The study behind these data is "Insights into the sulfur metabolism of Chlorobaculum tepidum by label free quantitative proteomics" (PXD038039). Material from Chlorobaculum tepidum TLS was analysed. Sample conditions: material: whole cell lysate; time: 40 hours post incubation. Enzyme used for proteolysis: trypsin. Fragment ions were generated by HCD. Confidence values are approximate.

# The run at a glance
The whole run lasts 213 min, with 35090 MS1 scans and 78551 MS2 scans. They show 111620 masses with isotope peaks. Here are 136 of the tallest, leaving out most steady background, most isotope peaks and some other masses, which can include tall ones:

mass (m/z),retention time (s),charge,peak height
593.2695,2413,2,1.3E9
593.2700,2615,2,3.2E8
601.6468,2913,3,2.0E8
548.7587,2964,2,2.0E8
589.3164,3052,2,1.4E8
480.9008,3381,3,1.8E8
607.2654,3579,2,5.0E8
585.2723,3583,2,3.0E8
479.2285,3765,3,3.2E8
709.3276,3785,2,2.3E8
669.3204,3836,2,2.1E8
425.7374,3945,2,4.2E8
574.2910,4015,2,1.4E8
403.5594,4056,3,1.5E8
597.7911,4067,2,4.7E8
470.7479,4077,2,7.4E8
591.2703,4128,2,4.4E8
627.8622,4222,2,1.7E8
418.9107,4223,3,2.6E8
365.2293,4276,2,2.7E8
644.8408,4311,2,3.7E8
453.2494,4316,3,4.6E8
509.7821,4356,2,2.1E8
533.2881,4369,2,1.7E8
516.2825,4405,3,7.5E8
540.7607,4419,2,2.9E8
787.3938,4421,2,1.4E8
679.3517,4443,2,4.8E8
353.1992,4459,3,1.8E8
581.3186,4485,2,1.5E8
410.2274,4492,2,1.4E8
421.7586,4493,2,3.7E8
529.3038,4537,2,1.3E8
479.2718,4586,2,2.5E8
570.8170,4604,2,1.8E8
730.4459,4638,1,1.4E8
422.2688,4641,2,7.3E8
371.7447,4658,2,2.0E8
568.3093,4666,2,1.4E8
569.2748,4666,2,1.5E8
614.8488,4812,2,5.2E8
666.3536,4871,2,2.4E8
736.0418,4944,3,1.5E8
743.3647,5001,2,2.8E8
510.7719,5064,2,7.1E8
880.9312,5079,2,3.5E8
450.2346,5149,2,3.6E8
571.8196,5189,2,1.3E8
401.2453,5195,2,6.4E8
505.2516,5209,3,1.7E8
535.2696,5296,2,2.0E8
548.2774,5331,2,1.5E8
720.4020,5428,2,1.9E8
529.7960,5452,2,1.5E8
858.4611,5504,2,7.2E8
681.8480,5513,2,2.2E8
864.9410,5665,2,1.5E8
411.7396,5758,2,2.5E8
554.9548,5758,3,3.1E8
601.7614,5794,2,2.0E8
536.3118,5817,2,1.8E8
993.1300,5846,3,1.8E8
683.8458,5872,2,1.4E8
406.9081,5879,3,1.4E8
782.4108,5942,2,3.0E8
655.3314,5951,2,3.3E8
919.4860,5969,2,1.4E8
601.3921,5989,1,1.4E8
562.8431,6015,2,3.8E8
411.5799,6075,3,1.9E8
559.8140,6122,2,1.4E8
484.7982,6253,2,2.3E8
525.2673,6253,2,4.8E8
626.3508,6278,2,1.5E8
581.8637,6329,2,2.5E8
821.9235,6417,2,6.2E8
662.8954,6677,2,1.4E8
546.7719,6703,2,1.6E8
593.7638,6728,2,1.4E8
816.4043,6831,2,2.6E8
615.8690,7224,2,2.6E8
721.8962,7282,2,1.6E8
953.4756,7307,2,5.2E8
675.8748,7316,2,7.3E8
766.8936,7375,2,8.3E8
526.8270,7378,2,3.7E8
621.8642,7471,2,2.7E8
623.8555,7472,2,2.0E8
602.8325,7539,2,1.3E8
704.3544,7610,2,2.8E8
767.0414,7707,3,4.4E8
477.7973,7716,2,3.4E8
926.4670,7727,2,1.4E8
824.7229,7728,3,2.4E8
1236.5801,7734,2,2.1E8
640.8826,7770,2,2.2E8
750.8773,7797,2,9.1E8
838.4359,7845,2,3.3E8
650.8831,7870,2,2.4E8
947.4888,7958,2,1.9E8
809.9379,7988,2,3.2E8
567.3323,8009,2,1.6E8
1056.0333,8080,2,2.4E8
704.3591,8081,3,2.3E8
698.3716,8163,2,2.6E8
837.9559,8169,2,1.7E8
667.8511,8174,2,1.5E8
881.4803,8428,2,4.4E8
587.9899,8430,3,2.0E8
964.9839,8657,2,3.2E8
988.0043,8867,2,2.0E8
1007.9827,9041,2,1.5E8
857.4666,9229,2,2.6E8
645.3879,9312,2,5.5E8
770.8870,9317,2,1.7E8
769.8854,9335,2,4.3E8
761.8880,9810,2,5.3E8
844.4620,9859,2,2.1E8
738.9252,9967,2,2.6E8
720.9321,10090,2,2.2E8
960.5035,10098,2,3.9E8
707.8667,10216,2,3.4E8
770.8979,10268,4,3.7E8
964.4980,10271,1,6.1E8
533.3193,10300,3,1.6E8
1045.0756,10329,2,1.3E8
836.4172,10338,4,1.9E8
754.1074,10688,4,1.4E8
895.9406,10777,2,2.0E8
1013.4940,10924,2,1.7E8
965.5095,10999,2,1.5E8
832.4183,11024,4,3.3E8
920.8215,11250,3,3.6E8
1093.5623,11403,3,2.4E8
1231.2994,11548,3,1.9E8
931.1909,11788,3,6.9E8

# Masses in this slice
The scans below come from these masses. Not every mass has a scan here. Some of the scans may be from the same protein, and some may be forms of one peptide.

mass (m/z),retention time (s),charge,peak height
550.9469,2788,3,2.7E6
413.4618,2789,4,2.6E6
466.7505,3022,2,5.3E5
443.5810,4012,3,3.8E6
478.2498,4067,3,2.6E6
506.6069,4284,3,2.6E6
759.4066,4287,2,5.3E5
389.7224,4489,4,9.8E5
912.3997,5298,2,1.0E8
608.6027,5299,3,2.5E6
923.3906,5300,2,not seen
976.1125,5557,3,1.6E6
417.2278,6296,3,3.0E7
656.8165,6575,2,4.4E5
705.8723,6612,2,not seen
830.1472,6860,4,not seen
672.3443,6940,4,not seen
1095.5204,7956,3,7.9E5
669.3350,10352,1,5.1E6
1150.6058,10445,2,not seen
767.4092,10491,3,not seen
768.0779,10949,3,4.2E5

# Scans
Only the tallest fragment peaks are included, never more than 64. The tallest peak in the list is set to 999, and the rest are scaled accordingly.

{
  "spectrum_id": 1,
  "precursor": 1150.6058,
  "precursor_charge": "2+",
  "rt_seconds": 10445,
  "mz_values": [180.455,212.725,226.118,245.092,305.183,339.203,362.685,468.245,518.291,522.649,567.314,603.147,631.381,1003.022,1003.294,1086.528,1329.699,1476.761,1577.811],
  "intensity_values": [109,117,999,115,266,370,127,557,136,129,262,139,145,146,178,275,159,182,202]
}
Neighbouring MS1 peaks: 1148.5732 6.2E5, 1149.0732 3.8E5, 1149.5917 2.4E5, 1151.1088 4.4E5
Plausible peptides:
1) GVPQIEVTFDIDANGILNVSAK - 0.90
Identified fragments:
* 305.183 = y3
* 518.291 = y5
* 631.381 = y6
* 1329.699 = y13
* 1476.761 = y14
* 1577.811 = y15
* 1086.528 = b10
* 339.203 = int(PQI)
* 468.245 = int(PQIE)
* 567.314 = int(PQIEV)

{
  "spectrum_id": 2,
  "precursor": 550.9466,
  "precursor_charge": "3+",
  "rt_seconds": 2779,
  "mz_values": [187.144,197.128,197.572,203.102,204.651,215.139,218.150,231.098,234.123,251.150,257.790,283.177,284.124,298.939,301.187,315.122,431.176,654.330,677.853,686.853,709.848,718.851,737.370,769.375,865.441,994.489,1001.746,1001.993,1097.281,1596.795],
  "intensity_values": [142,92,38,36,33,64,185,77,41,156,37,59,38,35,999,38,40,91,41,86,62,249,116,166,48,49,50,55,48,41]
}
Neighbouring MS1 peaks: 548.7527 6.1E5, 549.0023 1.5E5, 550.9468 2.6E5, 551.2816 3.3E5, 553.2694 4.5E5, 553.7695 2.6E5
Plausible peptides:
1) LTEAEIEKM(ox)KEDAK - 0.90
Identified fragments:
* 218.150 = y2
* 865.441 = y7
* 994.489 = y8
* 654.330 = y11++
* 718.851 = y12++
* 769.375 = y13++
* 215.139 = b2
* 686.853 = y12-CH4SO++
* 709.848 = y12-H2O++
* 737.370 = y13-CH4SO++
* 197.128 = b2-H2O
* 187.144 = a2
* 431.176 = int(TEAE)

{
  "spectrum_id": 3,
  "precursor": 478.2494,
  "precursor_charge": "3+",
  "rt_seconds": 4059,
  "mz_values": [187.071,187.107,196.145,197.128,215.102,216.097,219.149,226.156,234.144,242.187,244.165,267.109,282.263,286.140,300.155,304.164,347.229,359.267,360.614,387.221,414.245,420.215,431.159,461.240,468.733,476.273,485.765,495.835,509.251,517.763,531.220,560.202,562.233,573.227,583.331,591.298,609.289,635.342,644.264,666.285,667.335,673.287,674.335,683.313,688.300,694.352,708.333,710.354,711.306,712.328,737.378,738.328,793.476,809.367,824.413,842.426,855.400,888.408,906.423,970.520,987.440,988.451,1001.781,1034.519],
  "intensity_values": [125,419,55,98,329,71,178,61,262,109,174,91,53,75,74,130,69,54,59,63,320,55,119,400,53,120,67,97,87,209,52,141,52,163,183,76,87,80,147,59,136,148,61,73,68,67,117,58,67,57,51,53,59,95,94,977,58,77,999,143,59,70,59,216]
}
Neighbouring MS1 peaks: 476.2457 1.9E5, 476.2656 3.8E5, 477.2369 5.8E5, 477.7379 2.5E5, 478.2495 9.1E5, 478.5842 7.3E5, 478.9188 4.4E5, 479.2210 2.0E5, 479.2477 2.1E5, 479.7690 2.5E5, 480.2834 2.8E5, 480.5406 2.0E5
Plausible peptides:
1) VDAIKPAM(ox)DELSK - 0.99
Identified fragments:
* 234.144 = y2
* 347.229 = y3
* 476.273 = y4
* 591.298 = y5
* 738.328 = y6
* 809.367 = y7
* 906.423 = y8
* 1034.519 = y9
* 517.763 = y9++
* 667.335 = y12++
* 215.102 = b2
* 286.140 = b3
* 674.335 = y6-CH4SO
* 842.426 = y8-CH4SO
* 888.408 = y8-H2O
* 970.520 = y9-CH4SO
* 485.765 = y9-CH4SO++
* 509.251 = y9-NH3++
* 635.342 = y12-CH4SO++
* 187.107 = a2
* 300.155 = int(DAI)
* 431.159 = int(PAM(ox)D)
* 560.202 = int(PAM(ox)DE)
* 673.287 = int(PAM(ox)DEL)

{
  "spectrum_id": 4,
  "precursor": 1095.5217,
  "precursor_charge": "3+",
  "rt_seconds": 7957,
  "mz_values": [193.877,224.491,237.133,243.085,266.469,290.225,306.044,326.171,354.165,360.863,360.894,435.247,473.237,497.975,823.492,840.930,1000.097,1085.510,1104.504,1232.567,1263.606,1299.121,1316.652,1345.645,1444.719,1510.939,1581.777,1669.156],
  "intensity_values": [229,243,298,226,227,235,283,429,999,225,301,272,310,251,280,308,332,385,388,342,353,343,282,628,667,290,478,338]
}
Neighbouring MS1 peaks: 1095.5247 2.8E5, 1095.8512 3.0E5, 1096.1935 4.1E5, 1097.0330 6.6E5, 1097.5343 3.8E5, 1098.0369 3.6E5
Plausible peptides:
1) (pyro)-QEIFSTAADNQTSVEVHVLQGERPMASDNK - 0.60
2) another sequence or form - 0.40
Identified fragments:
* 1104.504 = y10
* 1232.567 = y11
* 1345.645 = y12
* 1444.719 = y13
* 1581.777 = y14
* 840.930 = y15++
* 354.165 = b3
* 326.171 = a3
* 237.133 = int(VH)

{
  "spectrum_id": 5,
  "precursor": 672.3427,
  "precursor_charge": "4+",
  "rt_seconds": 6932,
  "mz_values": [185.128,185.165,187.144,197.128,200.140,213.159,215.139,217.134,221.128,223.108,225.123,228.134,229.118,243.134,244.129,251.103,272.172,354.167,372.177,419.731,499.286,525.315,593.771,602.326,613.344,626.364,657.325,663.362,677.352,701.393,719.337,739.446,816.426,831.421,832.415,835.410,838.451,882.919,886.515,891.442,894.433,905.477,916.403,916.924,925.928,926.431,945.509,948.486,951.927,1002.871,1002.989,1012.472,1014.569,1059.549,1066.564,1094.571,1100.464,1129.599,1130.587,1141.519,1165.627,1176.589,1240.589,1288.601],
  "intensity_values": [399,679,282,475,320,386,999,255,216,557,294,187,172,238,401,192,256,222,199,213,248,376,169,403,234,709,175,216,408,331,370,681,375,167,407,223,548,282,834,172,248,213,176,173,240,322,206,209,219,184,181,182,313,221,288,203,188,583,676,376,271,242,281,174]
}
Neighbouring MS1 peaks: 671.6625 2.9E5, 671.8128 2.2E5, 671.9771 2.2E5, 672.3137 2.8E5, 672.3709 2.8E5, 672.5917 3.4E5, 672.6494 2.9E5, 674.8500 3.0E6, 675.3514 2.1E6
Plausible peptides:
1) KQEIFSTAADNQTSVEVHVLQGER - 0.90
Identified fragments:
* 602.326 = y5
* 701.393 = y6
* 838.451 = y7
* 419.731 = y7++
* 1066.564 = y9
* 1165.627 = y10
* 677.352 = y12++
* 891.442 = y16++
* 499.286 = b4
* 905.477 = b8
* 816.426 = b7-H2O

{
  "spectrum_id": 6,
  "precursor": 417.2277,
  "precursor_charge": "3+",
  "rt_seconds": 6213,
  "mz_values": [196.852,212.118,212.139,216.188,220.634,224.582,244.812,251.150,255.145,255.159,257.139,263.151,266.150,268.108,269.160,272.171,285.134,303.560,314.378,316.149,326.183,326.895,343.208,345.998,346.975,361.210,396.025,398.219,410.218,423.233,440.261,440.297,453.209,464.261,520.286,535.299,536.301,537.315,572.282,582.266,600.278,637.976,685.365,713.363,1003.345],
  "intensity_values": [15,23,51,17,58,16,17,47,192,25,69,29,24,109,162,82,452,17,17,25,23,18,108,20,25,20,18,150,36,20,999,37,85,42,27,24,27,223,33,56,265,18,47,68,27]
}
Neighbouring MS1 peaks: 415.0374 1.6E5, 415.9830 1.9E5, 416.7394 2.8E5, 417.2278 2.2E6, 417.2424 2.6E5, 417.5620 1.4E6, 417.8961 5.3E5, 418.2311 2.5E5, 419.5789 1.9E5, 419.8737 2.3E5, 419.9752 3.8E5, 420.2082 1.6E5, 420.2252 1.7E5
Plausible peptides:
1) FHLSDIPPAPR - 0.99
Identified fragments:
* 272.171 = y2
* 343.208 = y3
* 440.261 = y4
* 220.634 = y4++
* 537.315 = y5
* 269.160 = y5++
* 285.134 = b2
* 398.219 = b3
* 600.278 = b5
* 713.363 = b6
* 255.145 = y2-NH3
* 326.183 = y3-NH3
* 423.233 = y4-NH3
* 212.118 = y4-NH3++
* 520.286 = y5-NH3
* 582.266 = b5-H2O
* 257.139 = a2
* 572.282 = a5
* 685.365 = a6
* 251.150 = int(HL)
* 266.150 = int(PPA)
* 316.149 = int(LSD)
* 453.209 = int(HLSD)

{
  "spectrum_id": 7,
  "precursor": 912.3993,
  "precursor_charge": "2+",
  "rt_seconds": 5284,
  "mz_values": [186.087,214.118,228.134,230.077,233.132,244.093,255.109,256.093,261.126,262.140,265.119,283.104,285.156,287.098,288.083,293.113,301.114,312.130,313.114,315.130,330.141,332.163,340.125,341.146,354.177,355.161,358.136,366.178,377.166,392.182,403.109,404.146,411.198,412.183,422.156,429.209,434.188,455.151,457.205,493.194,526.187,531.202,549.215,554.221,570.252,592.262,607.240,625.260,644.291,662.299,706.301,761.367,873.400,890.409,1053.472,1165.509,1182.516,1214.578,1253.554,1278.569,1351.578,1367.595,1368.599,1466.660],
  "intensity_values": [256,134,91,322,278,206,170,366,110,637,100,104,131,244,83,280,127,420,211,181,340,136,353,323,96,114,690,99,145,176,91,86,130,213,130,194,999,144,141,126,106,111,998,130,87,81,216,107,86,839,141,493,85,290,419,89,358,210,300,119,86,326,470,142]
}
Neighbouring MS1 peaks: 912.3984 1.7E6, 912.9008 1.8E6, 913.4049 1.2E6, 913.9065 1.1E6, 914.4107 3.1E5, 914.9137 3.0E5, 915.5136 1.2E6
Plausible peptides:
1) GGDGAVNAEYEVIDGDDK - 0.99
Identified fragments:
* 262.140 = y2
* 377.166 = y3
* 434.188 = y4
* 549.215 = y5
* 662.299 = y6
* 761.367 = y7
* 890.409 = y8
* 1053.472 = y9
* 1182.516 = y10
* 1253.554 = y11
* 1367.595 = y12
* 1466.660 = y13
* 230.077 = b3
* 287.098 = b4
* 358.136 = b5
* 457.205 = b6
* 531.202 = y5-H2O
* 644.291 = y6-H2O
* 340.125 = b5-H2O
* 554.221 = b7-NH3
* 625.260 = b8-NH3
* 330.141 = a5
* 429.209 = a6
* 186.087 = int(NA)
* 214.118 = int(VN)
* 228.134 = int(GAV)
* 244.093 = int(DGA)
* 265.119 = int(EY-CO)
* 285.156 = int(AVN)
* 288.083 = int(DGD)
* 293.113 = int(EY)
* 301.114 = int(GDGA)
* 315.130 = int(NAE)
* 392.182 = int(YEV)
* 403.109 = int(DGDD)
* 404.146 = int(EYE-H2O)
* 422.156 = int(EYE)
* 493.194 = int(AEYE)
* 1368.599 = y12 isotope

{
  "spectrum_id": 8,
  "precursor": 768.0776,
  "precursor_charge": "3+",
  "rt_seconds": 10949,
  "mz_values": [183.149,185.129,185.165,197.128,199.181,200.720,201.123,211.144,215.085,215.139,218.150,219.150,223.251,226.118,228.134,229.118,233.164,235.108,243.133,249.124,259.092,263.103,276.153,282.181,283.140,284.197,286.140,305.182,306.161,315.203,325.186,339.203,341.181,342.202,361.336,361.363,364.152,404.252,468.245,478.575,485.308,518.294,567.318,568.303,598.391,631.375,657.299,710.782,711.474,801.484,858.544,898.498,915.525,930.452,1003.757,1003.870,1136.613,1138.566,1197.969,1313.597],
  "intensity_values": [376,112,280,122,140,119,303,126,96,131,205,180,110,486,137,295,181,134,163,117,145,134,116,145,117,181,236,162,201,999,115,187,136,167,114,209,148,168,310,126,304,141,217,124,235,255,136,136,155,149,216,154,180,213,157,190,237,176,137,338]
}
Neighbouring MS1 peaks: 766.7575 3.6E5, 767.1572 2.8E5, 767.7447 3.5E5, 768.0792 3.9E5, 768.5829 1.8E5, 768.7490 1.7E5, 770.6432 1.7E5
Plausible peptides:
1) GVPQIEVTFDIDANGILNVSAK selected as M+2 - 0.90
Identified fragments:
* 218.150 = y2
* 305.182 = y3
* 404.252 = y4
* 518.294 = y5
* 631.375 = y6
* 801.484 = y8
* 915.525 = y9
* 201.123 = y2-NH3
* 898.498 = y9-NH3

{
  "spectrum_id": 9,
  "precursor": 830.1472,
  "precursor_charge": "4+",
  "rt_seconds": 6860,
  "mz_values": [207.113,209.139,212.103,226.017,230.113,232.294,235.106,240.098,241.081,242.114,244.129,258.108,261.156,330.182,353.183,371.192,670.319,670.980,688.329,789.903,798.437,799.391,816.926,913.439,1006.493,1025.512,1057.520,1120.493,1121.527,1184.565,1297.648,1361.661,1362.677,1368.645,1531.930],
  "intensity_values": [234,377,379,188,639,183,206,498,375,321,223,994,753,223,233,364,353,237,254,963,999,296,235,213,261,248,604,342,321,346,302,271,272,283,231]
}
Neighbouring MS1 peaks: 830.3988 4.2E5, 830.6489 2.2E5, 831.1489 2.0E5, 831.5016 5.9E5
Plausible peptides:
1) QEIFSTAADNQTSVEVHVLQGERPM(ox)ASDNK - 0.90
Identified fragments:
* 261.156 = y2
* 1120.493 = y10
* 1361.661 = y12
* 799.391 = y14++
* 913.439 = y16++
* 1006.493 = y18++
* 258.108 = b2
* 371.192 = b3
* 244.129 = y2-NH3
* 1184.565 = y11-CH4SO
* 1297.648 = y12-CH4SO
* 240.098 = b2-H2O
* 241.081 = b2-NH3
* 353.183 = b3-H2O
* 688.329 = b6-H2O
* 230.113 = a2
* 207.113 = int(FS-CO)
* 235.106 = int(FS)

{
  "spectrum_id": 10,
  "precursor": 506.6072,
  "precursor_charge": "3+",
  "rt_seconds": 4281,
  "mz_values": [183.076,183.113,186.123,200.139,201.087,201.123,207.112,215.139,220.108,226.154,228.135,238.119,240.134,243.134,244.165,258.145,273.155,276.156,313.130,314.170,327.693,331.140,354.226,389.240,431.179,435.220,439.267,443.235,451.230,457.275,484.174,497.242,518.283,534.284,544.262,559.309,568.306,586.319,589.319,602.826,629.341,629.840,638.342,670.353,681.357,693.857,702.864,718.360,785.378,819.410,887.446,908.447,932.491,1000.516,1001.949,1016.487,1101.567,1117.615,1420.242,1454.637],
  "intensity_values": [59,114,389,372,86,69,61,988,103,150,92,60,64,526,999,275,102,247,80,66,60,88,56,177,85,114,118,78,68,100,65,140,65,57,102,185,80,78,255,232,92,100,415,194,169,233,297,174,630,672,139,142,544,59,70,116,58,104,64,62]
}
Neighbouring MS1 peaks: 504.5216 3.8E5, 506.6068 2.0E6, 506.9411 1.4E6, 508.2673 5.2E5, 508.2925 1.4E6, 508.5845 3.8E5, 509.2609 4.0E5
Plausible peptides:
1) IEASGKLTEAEIEK - 0.99
Identified fragments:
* 276.156 = y2
* 389.240 = y3
* 518.283 = y4
* 589.319 = y5
* 718.360 = y6
* 819.410 = y7
* 932.491 = y8
* 1117.615 = y10
* 559.309 = y10++
* 602.826 = y11++
* 638.342 = y12++
* 702.864 = y13++
* 243.134 = b2
* 314.170 = b3
* 586.319 = b6
* 258.145 = y2-H2O
* 629.341 = y12-H2O++
* 693.857 = y13-H2O++
* 568.306 = b6-H2O
* 215.139 = a2
* 183.076 = int(EA-H2O)
* 186.123 = int(GK)
* 201.087 = int(EA)
* 273.155 = int(SGK)
* 431.179 = int(TEAE)
* 629.840 = y12-H2O++ isotope

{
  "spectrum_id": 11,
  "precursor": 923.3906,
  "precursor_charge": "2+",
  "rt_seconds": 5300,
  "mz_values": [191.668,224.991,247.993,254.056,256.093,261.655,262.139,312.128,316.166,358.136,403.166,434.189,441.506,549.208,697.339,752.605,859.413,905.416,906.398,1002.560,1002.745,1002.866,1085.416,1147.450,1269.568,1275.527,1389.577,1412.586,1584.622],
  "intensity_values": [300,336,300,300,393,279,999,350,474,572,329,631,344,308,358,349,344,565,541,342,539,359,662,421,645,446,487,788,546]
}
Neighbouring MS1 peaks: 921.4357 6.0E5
Plausible peptides:
1) GGDGAVNAEYEVIDGDDK and a sodium ion in place of a proton (+21.982 Da), position not fixed by the fragments - 0.40
2) another sequence or form - 0.60
Identified fragments:
* 262.139 = y2
* 434.189 = y4
* 549.208 = y5
* 1275.527 = y11
* 1389.577 = y12
* 358.136 = b5
* 1085.416 = b11
* 1412.586 = b14
* 1584.622 = b16

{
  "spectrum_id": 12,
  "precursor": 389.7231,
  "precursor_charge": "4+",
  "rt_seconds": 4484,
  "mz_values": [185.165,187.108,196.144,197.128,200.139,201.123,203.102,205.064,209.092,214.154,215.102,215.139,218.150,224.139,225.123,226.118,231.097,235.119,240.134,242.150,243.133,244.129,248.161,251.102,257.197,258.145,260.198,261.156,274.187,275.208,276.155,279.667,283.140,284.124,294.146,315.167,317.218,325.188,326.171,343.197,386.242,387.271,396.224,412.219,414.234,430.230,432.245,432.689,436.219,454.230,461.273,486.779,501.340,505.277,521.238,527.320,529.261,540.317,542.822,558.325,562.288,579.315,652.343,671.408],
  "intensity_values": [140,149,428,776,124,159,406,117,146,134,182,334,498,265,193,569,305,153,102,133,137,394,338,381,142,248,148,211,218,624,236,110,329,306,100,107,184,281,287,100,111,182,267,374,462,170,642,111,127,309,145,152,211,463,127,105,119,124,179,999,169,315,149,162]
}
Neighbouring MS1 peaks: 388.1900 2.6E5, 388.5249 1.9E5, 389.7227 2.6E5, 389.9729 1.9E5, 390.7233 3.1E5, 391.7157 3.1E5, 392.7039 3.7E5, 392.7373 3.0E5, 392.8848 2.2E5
Plausible peptides:
1) QLTELGDKLPADKK - 0.99
Identified fragments:
* 275.208 = y2
* 461.273 = y4
* 558.325 = y5
* 279.667 = y5++
* 671.408 = y6
* 542.822 = y10++
* 242.150 = b2
* 343.197 = b3
* 257.197 = y2-H2O
* 187.108 = y3-NH3++
* 540.317 = y5-H2O
* 224.139 = b2-H2O
* 225.123 = b2-NH3
* 325.188 = b3-H2O
* 326.171 = b3-NH3
* 454.230 = b4-H2O
* 214.154 = a2
* 284.124 = int(PAD)
* 315.167 = int(ADK)
* 412.219 = int(PADK)
* 414.234 = int(LGDK)

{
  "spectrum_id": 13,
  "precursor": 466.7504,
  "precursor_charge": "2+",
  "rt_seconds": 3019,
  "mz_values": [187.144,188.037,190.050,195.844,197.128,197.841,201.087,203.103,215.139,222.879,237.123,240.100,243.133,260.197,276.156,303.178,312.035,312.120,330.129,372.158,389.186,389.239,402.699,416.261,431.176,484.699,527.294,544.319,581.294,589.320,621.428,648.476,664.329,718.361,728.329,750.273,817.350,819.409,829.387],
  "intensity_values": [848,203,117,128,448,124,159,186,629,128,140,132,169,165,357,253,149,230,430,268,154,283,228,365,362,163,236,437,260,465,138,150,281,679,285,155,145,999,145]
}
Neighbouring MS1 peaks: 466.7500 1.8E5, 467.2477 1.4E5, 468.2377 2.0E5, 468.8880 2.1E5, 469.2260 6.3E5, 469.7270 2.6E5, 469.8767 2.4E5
Compared with scan 10, the neutral mass is about 585.31 Da lighter. Recurring here: that scan's y2, y3, y5, y6 and y7.
Plausible peptides:
1) LTEAEIEK - 0.99
Identified fragments:
* 276.156 = y2
* 389.239 = y3
* 589.320 = y5
* 718.361 = y6
* 819.409 = y7
* 215.139 = b2
* 197.128 = b2-H2O
* 187.144 = a2
* 201.087 = int(EA)
* 243.133 = int(EI)
* 312.120 = int(EAE-H2O)
* 330.129 = int(EAE)
* 431.176 = int(TEAE)

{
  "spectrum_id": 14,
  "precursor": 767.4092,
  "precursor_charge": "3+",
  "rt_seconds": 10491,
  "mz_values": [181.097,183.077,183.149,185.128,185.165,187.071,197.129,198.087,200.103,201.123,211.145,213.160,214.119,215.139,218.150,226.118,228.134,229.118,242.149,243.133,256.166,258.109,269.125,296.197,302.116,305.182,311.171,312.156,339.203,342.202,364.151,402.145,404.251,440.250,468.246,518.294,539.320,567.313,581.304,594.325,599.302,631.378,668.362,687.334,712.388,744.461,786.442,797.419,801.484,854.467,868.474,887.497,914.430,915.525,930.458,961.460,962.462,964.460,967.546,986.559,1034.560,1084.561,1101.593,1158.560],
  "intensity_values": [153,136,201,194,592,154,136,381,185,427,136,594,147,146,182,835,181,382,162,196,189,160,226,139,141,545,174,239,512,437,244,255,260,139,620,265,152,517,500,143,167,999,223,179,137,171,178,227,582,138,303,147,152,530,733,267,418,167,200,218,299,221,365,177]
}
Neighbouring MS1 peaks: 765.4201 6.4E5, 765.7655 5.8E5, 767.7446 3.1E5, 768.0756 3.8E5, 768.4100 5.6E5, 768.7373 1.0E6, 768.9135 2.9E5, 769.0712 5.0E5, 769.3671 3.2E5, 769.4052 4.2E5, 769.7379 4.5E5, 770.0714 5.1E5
Same neutral mass as scan 1, at another charge. Recurring here: that scan's y3, y5 and y6.
Plausible peptides:
1) GVPQIEVTFDIDANGILNVSAK - 0.90
Identified fragments:
* 218.150 = y2
* 305.182 = y3
* 404.251 = y4
* 518.294 = y5
* 631.378 = y6
* 744.461 = y7
* 801.484 = y8
* 915.525 = y9
* 986.559 = y10
* 1101.593 = y11
* 201.123 = y2-NH3
* 1084.561 = y11-NH3
* 339.203 = int(PQI)
* 342.202 = int(IEV)
* 364.151 = int(TFD)
* 468.246 = int(PQIE)
* 567.313 = int(PQIEV)
* 668.362 = int(PQIEVT)

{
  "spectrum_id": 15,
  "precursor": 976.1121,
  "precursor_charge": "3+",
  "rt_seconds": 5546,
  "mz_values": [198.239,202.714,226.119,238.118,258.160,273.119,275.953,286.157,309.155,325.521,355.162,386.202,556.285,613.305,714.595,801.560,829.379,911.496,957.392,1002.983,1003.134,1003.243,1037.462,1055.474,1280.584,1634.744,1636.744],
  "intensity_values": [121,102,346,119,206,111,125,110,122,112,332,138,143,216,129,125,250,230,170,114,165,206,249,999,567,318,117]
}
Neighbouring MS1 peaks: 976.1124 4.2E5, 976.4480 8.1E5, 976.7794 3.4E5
Plausible peptides:
1) VWSDAASNLYGQPGAEPQPETN(deam)GHAGGSK - 0.90
Identified fragments:
* 556.285 = y6
* 613.305 = y7
* 829.379 = y9
* 1055.474 = y11
* 1280.584 = y13
* 1634.744 = y17
* 286.157 = b2
* 1037.462 = y11-H2O
* 258.160 = a2
* 226.119 = int(QP)
* 273.119 = int(ASN)
* 355.162 = int(EPQ)
* 386.202 = int(ASNL)

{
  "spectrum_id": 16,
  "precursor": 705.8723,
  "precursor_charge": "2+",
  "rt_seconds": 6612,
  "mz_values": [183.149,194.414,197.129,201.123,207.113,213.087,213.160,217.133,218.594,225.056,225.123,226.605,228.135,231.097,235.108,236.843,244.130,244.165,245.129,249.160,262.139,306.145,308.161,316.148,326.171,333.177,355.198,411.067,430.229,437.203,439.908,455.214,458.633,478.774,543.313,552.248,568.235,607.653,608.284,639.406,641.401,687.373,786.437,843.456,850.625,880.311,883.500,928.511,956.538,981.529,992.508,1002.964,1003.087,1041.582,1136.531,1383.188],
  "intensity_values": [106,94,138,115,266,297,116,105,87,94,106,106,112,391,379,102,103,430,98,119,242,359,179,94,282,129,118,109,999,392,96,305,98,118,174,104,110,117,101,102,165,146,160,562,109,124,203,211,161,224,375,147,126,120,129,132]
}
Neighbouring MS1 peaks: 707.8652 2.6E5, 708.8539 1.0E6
Plausible peptides:
1) (pyro)-QLTELGDKLPADK - 0.90
Identified fragments:
* 262.139 = y2
* 333.177 = y3
* 430.229 = y4
* 543.313 = y5
* 786.437 = y7
* 843.456 = y8
* 956.538 = y9
* 478.774 = y9++
* 225.123 = b2
* 326.171 = b3
* 455.214 = b4
* 981.529 = b9
* 244.130 = y2-H2O
* 316.148 = y3-NH3
* 207.113 = b2-H2O
* 308.161 = b3-H2O
* 437.203 = b4-H2O
* 197.129 = a2
* 213.087 = int(TE-H2O)
* 231.097 = int(TE)

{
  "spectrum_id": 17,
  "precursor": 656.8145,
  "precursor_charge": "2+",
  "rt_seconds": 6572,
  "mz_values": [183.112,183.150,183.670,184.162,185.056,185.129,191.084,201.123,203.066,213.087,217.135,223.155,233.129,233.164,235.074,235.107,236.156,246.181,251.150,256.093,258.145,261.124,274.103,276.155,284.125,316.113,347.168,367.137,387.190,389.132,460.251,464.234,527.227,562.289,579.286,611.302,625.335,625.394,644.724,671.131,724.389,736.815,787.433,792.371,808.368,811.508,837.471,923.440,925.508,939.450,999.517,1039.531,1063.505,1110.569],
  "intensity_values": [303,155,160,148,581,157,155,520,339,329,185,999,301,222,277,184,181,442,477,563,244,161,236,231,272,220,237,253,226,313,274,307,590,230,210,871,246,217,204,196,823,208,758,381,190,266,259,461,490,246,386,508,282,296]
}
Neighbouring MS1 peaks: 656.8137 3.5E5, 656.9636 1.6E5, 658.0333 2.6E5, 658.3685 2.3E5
Plausible peptides:
1) N(deam)SADSLIFSTEK - 0.90
Identified fragments:
* 276.155 = y2
* 464.234 = y4
* 611.302 = y5
* 724.389 = y6
* 837.471 = y7
* 1039.531 = y9
* 1110.569 = y10
* 203.066 = b2
* 274.103 = b3
* 389.132 = b4
* 258.145 = y2-H2O
* 185.056 = b2-H2O
* 256.093 = b3-H2O
* 387.190 = int(ADSL)

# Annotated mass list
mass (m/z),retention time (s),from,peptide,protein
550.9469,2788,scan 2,LTEAEIEKM(ox)KEDAK,dnaK
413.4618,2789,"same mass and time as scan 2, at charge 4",LTEAEIEKM(ox)KEDAK,dnaK
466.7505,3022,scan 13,LTEAEIEK,dnaK
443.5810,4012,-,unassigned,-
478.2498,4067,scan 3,VDAIKPAM(ox)DELSK,dnaK
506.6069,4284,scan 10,IEASGKLTEAEIEK,dnaK
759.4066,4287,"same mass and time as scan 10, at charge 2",IEASGKLTEAEIEK,dnaK
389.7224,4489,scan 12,QLTELGDKLPADKK,dnaK
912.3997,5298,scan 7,GGDGAVNAEYEVIDGDDK,dnaK
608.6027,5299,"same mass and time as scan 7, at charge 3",GGDGAVNAEYEVIDGDDK,dnaK
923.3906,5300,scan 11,GGDGAVNAEYEVIDGDDK with a sodium ion in place of a proton (+21.982 Da); the site is not settled (only a guess),"dnaK, if the peptide is right"
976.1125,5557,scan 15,VWSDAASNLYGQPGAEPQPETN(deam)GHAGGSK,dnaK
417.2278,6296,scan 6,FHLSDIPPAPR,dnaK
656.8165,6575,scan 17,N(deam)SADSLIFSTEK,dnaK
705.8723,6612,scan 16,(pyro)-QLTELGDKLPADK,dnaK
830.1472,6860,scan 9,QEIFSTAADNQTSVEVHVLQGERPM(ox)ASDNK,dnaK
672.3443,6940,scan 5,KQEIFSTAADNQTSVEVHVLQGER,dnaK
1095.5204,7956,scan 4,(pyro)-QEIFSTAADNQTSVEVHVLQGERPMASDNK (uncertain),"dnaK, if the peptide is right"
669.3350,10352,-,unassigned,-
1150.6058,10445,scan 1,GVPQIEVTFDIDANGILNVSAK,dnaK
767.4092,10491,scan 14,GVPQIEVTFDIDANGILNVSAK,dnaK
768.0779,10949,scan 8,GVPQIEVTFDIDANGILNVSAK selected as M+2,dnaK

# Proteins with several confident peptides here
- Scans 1, 2, 3, 5, 6, 7, 8, 9, 10, 12, 13, 14, 15, 16 and 17: 13 peptides of Chaperone protein DnaK (dnaK, Q8KEP3). These scans cover residues 415-445, 450-482, 494-513, 530-555 and 574-633 of its 633 residues. Scans 4 and 11 may belong here too.